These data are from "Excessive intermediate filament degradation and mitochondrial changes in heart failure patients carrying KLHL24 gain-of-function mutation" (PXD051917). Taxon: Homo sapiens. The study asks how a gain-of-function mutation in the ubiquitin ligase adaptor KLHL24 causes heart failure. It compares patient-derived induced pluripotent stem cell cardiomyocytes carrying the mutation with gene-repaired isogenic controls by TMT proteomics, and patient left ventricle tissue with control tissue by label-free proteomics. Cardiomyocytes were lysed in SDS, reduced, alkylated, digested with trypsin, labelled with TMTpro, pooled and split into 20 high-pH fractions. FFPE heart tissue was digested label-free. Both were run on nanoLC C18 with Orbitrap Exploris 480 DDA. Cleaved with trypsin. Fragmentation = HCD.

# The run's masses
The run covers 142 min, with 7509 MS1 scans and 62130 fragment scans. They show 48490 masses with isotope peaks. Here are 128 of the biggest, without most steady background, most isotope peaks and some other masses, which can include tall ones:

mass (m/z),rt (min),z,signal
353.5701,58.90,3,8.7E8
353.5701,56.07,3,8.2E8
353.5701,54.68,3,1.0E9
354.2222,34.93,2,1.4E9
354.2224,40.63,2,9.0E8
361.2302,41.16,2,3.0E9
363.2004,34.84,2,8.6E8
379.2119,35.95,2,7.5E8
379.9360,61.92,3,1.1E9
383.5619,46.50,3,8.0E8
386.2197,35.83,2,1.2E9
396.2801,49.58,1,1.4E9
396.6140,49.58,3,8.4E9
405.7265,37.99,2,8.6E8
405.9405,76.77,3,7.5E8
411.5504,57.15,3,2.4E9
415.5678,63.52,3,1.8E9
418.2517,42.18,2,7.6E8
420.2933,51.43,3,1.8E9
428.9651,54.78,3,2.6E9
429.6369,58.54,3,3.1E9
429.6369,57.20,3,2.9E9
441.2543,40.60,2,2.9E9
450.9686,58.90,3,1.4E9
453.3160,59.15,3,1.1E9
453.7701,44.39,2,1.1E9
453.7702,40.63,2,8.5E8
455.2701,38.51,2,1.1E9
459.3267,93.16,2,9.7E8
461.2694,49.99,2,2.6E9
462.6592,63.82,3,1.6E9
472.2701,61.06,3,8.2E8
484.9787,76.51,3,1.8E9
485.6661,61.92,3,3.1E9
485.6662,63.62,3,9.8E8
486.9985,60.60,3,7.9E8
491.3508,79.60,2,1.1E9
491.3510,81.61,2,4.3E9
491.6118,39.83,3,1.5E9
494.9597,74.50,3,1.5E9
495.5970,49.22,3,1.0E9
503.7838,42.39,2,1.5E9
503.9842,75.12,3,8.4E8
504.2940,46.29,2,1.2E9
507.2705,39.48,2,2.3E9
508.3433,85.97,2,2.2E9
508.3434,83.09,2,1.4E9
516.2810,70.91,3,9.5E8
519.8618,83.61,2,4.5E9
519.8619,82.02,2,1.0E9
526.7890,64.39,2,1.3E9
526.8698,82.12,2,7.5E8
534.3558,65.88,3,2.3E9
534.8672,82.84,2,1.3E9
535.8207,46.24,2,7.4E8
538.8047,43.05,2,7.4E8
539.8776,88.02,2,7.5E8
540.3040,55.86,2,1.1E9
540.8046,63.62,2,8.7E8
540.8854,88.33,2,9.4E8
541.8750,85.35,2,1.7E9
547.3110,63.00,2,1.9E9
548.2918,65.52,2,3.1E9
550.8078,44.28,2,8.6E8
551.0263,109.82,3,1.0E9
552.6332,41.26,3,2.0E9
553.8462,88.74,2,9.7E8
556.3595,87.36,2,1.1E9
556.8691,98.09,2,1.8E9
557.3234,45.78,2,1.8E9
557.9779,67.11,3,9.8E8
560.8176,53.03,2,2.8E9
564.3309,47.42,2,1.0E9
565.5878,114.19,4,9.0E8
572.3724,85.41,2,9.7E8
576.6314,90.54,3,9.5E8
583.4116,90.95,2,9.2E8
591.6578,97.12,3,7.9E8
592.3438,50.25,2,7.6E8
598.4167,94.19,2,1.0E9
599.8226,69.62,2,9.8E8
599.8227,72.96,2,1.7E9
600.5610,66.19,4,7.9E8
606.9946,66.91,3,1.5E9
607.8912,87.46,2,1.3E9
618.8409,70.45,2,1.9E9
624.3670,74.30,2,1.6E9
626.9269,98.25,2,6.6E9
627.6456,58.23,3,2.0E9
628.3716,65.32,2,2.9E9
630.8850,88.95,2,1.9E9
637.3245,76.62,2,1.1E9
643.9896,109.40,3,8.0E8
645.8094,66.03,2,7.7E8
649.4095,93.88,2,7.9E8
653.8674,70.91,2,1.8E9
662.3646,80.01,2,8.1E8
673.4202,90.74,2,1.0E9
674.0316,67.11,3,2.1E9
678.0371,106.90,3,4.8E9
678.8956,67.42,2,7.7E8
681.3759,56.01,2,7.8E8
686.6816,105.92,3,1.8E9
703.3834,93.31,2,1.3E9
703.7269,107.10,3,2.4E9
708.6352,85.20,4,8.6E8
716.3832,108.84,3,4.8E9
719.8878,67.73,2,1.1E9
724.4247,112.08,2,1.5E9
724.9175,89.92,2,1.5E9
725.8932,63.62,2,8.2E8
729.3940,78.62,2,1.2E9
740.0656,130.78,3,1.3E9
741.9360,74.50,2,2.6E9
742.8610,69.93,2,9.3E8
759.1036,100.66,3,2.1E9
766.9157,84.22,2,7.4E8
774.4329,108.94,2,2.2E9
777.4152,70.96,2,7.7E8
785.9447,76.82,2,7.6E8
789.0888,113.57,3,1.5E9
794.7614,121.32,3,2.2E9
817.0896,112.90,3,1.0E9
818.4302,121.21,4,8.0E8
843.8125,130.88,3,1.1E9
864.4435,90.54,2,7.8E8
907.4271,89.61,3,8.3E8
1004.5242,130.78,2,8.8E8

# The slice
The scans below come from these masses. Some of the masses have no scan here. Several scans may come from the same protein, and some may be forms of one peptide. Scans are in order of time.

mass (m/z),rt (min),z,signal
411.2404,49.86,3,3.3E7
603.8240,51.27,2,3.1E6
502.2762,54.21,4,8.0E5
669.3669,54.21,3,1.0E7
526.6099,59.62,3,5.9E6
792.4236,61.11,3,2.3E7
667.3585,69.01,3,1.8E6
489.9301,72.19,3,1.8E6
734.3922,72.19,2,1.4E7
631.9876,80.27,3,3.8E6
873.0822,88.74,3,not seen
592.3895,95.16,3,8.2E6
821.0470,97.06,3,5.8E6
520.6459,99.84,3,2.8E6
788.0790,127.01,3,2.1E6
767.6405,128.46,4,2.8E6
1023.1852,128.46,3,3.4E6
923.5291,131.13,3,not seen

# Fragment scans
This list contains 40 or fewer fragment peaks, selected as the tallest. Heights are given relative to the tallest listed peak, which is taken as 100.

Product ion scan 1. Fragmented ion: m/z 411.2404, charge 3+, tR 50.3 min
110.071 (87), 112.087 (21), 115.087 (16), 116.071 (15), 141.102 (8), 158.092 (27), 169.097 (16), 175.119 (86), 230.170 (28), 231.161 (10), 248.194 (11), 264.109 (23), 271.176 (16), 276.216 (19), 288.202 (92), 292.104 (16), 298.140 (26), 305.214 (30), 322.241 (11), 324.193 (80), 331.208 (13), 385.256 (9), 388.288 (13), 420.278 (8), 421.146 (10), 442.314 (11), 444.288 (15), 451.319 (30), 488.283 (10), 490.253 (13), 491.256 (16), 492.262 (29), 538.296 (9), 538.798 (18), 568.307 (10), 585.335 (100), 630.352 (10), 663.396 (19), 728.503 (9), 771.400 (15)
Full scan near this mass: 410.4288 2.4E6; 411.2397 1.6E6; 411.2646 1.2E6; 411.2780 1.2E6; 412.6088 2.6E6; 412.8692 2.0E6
Hits:
  (tmtpro)-RADPAELR - almost certain, 99%
Fragment matches:
y1: 175.119
y2: 288.202
y4: 488.283
y5: 585.335
y7: 771.400
b1^2: 231.161
b3^2: 324.193
y1-NH3: 158.092
y2-NH3: 271.176
y5-NH3: 568.307
b3-NH3: 630.352
PA-CO internal: 141.102
PA internal: 169.097
PAE internal: 298.140
immonium R-NH3: 112.087
cleaved tag: 305.214

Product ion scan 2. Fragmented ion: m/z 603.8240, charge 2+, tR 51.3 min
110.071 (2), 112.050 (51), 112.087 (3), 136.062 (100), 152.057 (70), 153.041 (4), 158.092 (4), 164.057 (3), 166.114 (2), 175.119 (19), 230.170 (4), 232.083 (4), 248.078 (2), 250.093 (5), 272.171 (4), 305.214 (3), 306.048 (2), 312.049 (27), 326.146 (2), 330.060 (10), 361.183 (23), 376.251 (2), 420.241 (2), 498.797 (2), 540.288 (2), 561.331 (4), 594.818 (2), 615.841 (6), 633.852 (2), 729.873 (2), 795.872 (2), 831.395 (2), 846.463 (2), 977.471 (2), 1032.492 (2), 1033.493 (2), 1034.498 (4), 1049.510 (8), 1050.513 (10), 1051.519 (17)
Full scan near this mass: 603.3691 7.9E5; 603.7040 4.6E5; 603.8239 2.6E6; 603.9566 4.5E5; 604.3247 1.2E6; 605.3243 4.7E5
Hits:
  (tmtpro)-AGAGLGDGER - highly likely, 90%
Fragment matches:
y1: 175.119
y3: 361.183
y9: 831.395
b1: 376.251
b4: 561.331
b7: 846.463
y1-NH3: 158.092
p-H2O^2: 594.818
immonium R-NH3: 112.087
cleaved tag: 305.214

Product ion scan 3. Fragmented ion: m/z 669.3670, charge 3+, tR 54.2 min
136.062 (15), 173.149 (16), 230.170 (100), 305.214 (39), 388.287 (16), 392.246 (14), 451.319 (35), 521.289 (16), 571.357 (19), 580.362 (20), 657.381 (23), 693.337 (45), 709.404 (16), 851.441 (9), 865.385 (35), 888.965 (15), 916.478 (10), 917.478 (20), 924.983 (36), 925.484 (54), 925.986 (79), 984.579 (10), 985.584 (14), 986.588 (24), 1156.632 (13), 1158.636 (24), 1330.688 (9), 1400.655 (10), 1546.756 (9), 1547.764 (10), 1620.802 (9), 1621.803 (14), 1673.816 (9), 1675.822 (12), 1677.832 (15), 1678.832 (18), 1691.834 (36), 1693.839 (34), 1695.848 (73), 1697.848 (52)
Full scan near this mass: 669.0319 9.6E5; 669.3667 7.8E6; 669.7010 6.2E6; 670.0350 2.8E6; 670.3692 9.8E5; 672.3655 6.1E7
Hits:
  (tmtpro)-SEGDGDK(tmtpro)EEK(tmtpro) - almost certain, 99%
Fragment matches:
y1: 451.319
y2: 580.362
y3: 709.404
y4^2: 571.357
y6^2: 657.381
b1: 392.246
b2: 521.289
b4: 693.337
b6: 865.385
cleaved tag: 305.214

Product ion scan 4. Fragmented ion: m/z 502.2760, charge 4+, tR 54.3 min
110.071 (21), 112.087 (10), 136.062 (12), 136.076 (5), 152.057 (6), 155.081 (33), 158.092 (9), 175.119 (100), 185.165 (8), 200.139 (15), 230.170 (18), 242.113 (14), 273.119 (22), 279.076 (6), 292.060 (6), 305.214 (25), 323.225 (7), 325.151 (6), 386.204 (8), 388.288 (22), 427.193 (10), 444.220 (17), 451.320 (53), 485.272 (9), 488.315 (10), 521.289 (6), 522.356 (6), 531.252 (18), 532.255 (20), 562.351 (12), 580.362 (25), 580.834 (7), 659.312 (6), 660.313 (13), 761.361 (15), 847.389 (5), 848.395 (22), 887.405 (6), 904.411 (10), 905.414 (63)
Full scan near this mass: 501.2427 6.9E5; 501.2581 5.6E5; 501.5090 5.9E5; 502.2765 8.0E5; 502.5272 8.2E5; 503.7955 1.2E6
Same neutral mass as scan 3, in a different charge state and at about the same time. Shared peaks include scan 3's b2, y1 and y2.
Hits:
  (tmtpro)-SEGDGDK(tmtpro)EEK(tmtpro) - highly likely, 90%
Fragment matches:
y1: 451.320
y2: 580.362
b2: 521.289
y2-H2O: 562.351
b6-H2O: 847.389
cleaved tag: 305.214

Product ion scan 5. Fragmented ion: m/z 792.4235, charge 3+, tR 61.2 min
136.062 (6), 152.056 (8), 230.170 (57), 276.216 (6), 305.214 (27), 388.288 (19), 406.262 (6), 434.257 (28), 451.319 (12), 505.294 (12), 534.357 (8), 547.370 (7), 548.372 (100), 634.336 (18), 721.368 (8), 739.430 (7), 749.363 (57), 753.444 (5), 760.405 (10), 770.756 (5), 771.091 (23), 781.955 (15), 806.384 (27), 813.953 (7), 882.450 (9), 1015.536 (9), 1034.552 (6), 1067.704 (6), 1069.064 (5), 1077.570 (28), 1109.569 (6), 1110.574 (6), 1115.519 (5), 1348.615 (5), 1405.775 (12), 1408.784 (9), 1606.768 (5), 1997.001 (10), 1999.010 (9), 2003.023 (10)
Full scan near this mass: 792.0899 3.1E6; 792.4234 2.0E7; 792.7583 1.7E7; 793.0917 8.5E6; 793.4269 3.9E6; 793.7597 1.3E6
Hits:
  (tmtpro)-EAEDGPM(ox)EESK(tmtpro)PK(tmtpro) - more likely than not, 70%
  (tmtpro)-EAEDGP(ox)MEESK(tmtpro)PK(tmtpro) - less likely, 25%
Same sequence; the site is what is uncertain.
Fragment matches under the best match:
y1: 451.319
y2: 548.372
y4: 1067.704
y4^2: 534.357
y9^2: 813.953
b1: 434.257
b2: 505.294
b3: 634.336
b4: 749.363
b5: 806.384
y9-CH4SO^2: 781.955
b8-CH4SO: 1115.519
a1: 406.262
a4: 721.368
p-CH4SO^3: 771.091
cleaved tag: 305.214

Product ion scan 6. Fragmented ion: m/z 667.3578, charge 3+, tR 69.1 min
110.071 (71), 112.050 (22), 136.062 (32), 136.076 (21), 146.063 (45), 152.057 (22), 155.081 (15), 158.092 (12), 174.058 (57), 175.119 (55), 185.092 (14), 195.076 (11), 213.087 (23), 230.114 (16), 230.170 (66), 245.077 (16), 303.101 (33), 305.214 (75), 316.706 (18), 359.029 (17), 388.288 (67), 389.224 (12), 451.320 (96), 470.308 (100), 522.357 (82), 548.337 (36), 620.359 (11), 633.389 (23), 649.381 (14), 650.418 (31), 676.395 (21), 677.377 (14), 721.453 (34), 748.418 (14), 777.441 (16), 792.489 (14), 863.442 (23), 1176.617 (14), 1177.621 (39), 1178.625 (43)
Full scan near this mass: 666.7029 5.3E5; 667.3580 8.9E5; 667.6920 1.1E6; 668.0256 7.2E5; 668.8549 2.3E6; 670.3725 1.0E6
Hits:
  (ac)-METQK(tmtpro)DEAAQAK(tmtpro) - almost certain, 99%
Fragment matches:
y1: 451.320
y2: 522.357
y3: 650.418
y4: 721.453
y5: 792.489
b1: 174.058
b2: 303.101
y3-NH3: 633.389
a1: 146.063
QK(tmtpro)D internal: 676.395
K(tmtpro)DE internal: 677.377
TQK(tmtpro)D internal: 777.441
cleaved tag: 305.214
Likely also present: (tmtpro)-SLDQDPVVR (2+), giving y1 175.119, y4 470.308, b3 620.359, b4 748.418, b5 863.442

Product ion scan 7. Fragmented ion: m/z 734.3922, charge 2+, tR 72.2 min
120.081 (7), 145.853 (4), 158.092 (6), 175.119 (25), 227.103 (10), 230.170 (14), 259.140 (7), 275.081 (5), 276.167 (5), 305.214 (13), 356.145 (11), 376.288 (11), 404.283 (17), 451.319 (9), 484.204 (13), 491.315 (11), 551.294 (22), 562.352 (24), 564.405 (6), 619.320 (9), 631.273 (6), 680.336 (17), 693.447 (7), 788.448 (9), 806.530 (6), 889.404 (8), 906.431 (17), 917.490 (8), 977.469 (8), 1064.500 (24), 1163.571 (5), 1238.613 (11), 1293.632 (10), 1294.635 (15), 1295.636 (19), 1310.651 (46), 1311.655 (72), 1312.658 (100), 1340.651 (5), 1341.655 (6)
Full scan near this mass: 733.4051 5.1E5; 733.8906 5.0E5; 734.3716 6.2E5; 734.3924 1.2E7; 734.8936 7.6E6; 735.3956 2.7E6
Hits:
  (tmtpro)-VSAPEEQFTR - almost certain, 99%
Fragment matches:
y1: 175.119
y2: 276.167
y4: 551.294
y5: 680.336
y7: 906.431
y8: 977.469
y9: 1064.500
b1: 404.283
b2: 491.315
b3: 562.352
b5: 788.448
b6: 917.490
y1-NH3: 158.092
y2-NH3: 259.140
y7-NH3: 889.404
a1: 376.288
PEE internal: 356.145
PEEQ internal: 484.204
PEEQF internal: 631.273
immonium F: 120.081
cleaved tag: 305.214

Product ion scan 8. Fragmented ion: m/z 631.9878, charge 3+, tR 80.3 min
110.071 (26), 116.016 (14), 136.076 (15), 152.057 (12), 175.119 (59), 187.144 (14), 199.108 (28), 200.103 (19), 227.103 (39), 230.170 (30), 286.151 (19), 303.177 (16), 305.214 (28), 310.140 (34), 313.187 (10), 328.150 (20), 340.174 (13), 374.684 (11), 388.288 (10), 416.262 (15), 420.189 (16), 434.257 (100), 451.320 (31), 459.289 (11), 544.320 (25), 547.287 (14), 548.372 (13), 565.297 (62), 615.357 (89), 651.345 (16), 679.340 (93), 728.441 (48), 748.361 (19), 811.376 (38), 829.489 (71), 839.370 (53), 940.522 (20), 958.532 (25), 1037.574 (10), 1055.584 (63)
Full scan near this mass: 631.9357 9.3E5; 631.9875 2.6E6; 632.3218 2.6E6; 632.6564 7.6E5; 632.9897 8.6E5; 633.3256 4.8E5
Hits:
  (tmtpro)-EMNC(cam)PETIAQIQR - almost certain, 99%
Fragment matches:
y1: 175.119
y2: 303.177
y3: 416.262
y4: 544.320
y5: 615.357
y6: 728.441
y7: 829.489
y8: 958.532
y9: 1055.584
b1: 434.257
b2: 565.297
b3: 679.340
b4: 839.370
y2-NH3: 286.151
y8-H2O: 940.522
y9-H2O: 1037.574
b2-H2O: 547.287
a3: 651.345
a4: 811.376
PE-CO internal: 199.108
AQ internal: 200.103
PE internal: 227.103
PET-H2O internal: 310.140
IAQ internal: 313.187
PET internal: 328.150
cleaved tag: 305.214

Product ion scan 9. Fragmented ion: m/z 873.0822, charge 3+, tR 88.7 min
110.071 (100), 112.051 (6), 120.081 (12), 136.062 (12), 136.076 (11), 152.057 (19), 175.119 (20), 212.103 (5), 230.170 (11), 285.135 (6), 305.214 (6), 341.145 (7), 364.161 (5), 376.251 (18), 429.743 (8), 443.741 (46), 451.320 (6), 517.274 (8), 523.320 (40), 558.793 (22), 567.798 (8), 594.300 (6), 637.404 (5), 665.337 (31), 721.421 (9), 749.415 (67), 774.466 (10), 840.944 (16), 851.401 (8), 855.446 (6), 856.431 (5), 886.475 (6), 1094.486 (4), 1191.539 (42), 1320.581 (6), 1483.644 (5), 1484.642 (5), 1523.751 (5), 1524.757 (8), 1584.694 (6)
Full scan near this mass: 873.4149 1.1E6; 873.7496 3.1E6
Hits:
  (tmtpro)-AFPEHFTYEPNEADAAQGYR - almost certain, 99%
Fragment matches:
y1: 175.119
y5: 594.300
y6: 665.337
y8: 851.401
y10: 1094.486
y11: 1191.539
y12: 1320.581
y13: 1483.644
y14: 1584.694
b1: 376.251
b2: 523.320
b4: 749.415
b5: 886.475
b5^2: 443.741
b6^2: 517.274
b7^2: 567.798
b10: 1523.751
b7-H2O^2: 558.793
a4: 721.421
PN internal: 212.103
HF internal: 285.135
EPN internal: 341.145
PEH internal: 364.161
immonium H: 110.071
immonium F: 120.081
immonium Y: 136.076
cleaved tag: 305.214
y13+i: 1484.642
b10+i: 1524.757

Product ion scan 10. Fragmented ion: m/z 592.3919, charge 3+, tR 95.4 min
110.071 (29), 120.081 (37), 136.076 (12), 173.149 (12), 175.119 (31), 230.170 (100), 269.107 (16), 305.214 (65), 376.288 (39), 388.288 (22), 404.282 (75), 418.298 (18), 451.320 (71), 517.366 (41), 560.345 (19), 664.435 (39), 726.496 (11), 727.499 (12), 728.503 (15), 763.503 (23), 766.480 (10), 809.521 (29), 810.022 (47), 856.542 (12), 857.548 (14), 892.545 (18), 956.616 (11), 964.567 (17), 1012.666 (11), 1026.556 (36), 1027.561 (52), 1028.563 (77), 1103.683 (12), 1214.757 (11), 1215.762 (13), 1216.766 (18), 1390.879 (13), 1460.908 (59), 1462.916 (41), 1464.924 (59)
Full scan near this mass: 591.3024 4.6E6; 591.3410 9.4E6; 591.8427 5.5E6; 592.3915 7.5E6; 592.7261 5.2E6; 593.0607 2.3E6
Hits:
  (tmtpro)-VLFVEK(tmtpro)K(tmtpro) - almost certain, 99%
Fragment matches:
y1: 451.320
y3: 1012.666
b1: 404.282
b2: 517.366
b3: 664.435
b4: 763.503
b5: 892.545
a1: 376.288
immonium F: 120.081
cleaved tag: 305.214

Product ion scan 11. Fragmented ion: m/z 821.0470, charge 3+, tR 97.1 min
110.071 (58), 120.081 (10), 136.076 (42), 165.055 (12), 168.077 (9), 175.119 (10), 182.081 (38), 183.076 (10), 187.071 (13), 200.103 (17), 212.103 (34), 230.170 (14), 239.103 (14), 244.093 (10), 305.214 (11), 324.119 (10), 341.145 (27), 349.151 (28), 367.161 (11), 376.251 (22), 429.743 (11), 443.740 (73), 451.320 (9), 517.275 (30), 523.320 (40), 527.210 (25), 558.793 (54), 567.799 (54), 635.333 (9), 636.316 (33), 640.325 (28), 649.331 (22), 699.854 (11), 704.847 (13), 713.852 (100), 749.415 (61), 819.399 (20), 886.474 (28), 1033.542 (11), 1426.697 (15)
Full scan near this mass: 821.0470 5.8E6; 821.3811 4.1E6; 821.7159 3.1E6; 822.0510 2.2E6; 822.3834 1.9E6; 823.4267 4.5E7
Compared with scan 9, this peptide measures about 156.11 Da lighter. Shared peaks include scan 9's b1, b2, b4, b5, b5^2, b6^2 and b7^2.
Hits:
  (tmtpro)-AFPEHFTYEPNEADAAQGY - almost certain, 99%
Fragment matches:
y1: 182.081
y2: 239.103
y3: 367.161
b1: 376.251
b2: 523.320
b4: 749.415
b5: 886.474
b5^2: 443.740
b6: 1033.542
b6^2: 517.275
b7^2: 567.799
b8^2: 649.331
b9: 1426.697
b9^2: 713.852
b11^2: 819.399
y3-H2O: 349.151
b7-H2O^2: 558.793
b8-H2O^2: 640.325
b9-H2O^2: 704.847
AD internal: 187.071
AQ internal: 200.103
PN internal: 212.103
NE internal: 244.093
EPN internal: 341.145
PNEAD internal: 527.210
immonium H: 110.071
immonium F: 120.081
immonium Y: 136.076
cleaved tag: 305.214

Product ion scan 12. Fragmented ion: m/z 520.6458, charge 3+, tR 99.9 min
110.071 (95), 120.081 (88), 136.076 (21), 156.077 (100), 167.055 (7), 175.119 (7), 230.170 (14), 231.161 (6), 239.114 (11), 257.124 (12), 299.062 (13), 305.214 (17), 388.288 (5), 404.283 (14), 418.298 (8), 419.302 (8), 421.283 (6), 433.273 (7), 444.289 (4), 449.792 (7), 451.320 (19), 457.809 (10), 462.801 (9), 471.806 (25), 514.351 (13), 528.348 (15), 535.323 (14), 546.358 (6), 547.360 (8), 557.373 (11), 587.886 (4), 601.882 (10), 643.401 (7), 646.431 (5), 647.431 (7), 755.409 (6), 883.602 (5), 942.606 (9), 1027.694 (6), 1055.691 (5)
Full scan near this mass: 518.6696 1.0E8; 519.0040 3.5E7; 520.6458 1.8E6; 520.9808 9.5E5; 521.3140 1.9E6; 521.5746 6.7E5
Hits:
  (tmtpro)-RLPVATIFTTH - almost certain, 99%
Fragment matches:
y1: 156.077
y2: 257.124
b1^2: 231.161
b5^2: 421.283
b6: 942.606
b6^2: 471.806
b7: 1055.691
b7^2: 528.348
b8^2: 601.882
y2-H2O: 239.114
b2-NH3: 557.373
b6-H2O^2: 462.801
b9-H2O^2: 643.401
a7: 1027.694
immonium H: 110.071
immonium F: 120.081
cleaved tag: 305.214

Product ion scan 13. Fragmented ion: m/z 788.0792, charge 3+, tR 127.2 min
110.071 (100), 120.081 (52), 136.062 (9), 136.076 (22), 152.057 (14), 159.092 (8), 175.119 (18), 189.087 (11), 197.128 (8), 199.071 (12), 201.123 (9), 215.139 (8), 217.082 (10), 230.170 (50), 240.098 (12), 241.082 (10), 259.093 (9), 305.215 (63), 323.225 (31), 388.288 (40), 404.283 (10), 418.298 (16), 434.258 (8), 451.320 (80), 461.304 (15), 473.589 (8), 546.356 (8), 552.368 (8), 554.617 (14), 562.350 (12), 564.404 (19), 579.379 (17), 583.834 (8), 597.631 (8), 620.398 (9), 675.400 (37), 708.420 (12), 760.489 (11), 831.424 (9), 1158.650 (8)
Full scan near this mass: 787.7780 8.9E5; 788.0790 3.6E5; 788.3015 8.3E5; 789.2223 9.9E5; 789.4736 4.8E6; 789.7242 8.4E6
Hits: unidentified

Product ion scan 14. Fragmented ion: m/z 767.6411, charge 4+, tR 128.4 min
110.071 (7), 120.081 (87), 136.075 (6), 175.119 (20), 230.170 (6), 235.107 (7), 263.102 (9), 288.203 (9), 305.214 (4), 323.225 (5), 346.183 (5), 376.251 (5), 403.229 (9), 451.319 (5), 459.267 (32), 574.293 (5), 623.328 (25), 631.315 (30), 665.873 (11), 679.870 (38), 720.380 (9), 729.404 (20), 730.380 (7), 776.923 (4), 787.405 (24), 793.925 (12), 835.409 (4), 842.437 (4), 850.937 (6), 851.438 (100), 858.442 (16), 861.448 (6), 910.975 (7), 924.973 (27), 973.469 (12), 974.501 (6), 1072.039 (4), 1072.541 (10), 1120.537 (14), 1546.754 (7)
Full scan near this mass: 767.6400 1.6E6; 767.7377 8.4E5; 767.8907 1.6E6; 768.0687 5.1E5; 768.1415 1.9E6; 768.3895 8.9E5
Hits:
  (tmtpro)-AQALDRDGNLVEDFVFDAGVGDIGNR - almost certain, 99%
Fragment matches:
y1: 175.119
y3: 346.183
y4: 459.267
y5: 574.293
y6: 631.315
y7: 730.380
y8: 787.405
y9: 858.442
y10: 973.469
y11: 1120.537
b1: 376.251
b9^2: 623.328
b10^2: 679.870
b11^2: 729.404
b12^2: 793.925
b13^2: 851.438
b14^2: 924.973
b15^2: 974.501
b13-H2O^2: 842.437
DF-CO internal: 235.107
DF internal: 263.102
immonium F: 120.081
cleaved tag: 305.214

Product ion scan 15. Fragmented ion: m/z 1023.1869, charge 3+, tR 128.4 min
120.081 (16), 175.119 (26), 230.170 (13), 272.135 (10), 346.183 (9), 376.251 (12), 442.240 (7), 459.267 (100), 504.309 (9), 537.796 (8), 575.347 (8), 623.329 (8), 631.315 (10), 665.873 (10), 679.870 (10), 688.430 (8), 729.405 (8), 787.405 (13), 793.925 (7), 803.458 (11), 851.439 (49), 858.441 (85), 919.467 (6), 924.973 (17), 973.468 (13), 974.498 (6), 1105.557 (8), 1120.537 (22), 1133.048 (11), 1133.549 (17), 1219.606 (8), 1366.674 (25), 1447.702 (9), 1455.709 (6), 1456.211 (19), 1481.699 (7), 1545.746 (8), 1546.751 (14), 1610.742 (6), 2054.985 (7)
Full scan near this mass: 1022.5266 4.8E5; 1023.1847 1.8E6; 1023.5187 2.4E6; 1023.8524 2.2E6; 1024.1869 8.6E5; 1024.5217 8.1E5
The same neutral mass as scan 14, at another charge and at about the same time. The peaks in common include that scan's y1, y3, y4, y6, y8, y9, y10 and y11.
Hits:
  (tmtpro)-AQALDRDGNLVEDFVFDAGVGDIGNR - almost certain, 99%
Fragment matches:
y1: 175.119
y3: 346.183
y4: 459.267
y6: 631.315
y8: 787.405
y9: 858.441
y10: 973.468
y11: 1120.537
y12: 1219.606
y13: 1366.674
y14: 1481.699
y15: 1610.742
y21^2: 1133.048
b1: 376.251
b2: 504.309
b3: 575.347
b4: 688.430
b5: 803.458
b7^2: 537.796
b9^2: 623.329
b10^2: 679.870
b11^2: 729.405
b12^2: 793.925
b13^2: 851.439
b14^2: 924.973
b15^2: 974.498
b17^2: 1105.557
y2-NH3: 272.135
y4-NH3: 442.240
immonium F: 120.081
y21^2+i: 1133.549

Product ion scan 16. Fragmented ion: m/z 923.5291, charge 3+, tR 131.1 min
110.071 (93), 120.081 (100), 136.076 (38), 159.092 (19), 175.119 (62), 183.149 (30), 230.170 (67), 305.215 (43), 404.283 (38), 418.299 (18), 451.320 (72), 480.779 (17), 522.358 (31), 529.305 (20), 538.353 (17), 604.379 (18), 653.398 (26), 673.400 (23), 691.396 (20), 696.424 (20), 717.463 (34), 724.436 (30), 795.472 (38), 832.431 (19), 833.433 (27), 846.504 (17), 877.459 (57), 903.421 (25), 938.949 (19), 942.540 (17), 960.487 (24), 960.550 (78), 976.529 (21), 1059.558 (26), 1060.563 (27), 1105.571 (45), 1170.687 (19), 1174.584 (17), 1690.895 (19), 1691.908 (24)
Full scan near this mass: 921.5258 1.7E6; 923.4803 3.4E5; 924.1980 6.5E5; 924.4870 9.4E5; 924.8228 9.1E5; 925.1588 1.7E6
Hits:
  (tmtpro)-WLIEGGPLVVLLDVGASAWALER - highly likely, 90%
Fragment matches:
y1: 175.119
y7: 832.431
y9: 960.487
y10: 1059.558
y11: 1174.584
b2: 604.379
b3: 717.463
b4: 846.504
b6: 960.550
b8: 1170.687
b6-H2O: 942.540
immonium W: 159.092
cleaved tag: 305.215
y10+i: 1060.563
Likely also present: (tmtpro)-VTGEADVEFATHEDAVAAMAK(tmtpro) (3+), giving y1 451.320, y2 522.358, y3 653.398, b4 691.396, y4 724.436, y5 795.472, b6 877.459, b7 976.529, b8 1105.571

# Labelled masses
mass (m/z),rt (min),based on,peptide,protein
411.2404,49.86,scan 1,(tmtpro)-RADPAELR,SLC25A13
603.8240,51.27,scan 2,(tmtpro)-AGAGLGDGER,SRRT
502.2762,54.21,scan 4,(tmtpro)-SEGDGDK(tmtpro)EEK(tmtpro),SRRT
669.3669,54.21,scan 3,(tmtpro)-SEGDGDK(tmtpro)EEK(tmtpro),SRRT
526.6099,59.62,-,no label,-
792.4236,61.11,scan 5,(tmtpro)-EAEDGPM(ox)EESK(tmtpro)PK(tmtpro) (site uncertain),TNNT2
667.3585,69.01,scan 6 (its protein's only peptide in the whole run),(ac)-METQK(tmtpro)DEAAQAK(tmtpro),AMER1 (rests on one peptide)
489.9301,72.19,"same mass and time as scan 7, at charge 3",(tmtpro)-VSAPEEQFTR,POGLUT2
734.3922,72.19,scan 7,(tmtpro)-VSAPEEQFTR,POGLUT2
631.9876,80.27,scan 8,(tmtpro)-EMNC(cam)PETIAQIQR,POGLUT2
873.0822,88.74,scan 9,(tmtpro)-AFPEHFTYEPNEADAAQGYR,GYS1
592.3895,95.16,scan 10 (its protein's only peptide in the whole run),(tmtpro)-VLFVEK(tmtpro)K(tmtpro),MRPL33 (rests on one peptide)
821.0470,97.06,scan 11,(tmtpro)-AFPEHFTYEPNEADAAQGY,GYS1
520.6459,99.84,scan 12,(tmtpro)-RLPVATIFTTH,GYS1
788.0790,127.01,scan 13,no label,-
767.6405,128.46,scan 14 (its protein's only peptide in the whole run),(tmtpro)-AQALDRDGNLVEDFVFDAGVGDIGNR,L2HGDH (rests on one peptide)
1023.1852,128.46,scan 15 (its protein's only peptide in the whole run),(tmtpro)-AQALDRDGNLVEDFVFDAGVGDIGNR,L2HGDH (rests on one peptide)
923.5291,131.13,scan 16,(tmtpro)-WLIEGGPLVVLLDVGASAWALER,GYS1

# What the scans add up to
- Scans 2, 3 and 4: 2 peptides of Serrate RNA effector molecule homolog (SRRT, Q9BXP5). These scans cover residues 291-300 and 328-337 of its 876 residues.
- Scans 7 and 8: 2 peptides of Protein O-glucosyltransferase 2 (POGLUT2, Q6UW63). These scans cover residues 75-84 and 150-162 of its 502 residues.
- Scans 9, 11, 12 and 16: 4 peptides of Glycogen [starch] synthase, muscle (GYS1, P13807). These scans cover residues 106-128, 195-205 and 616-635 of its 737 residues.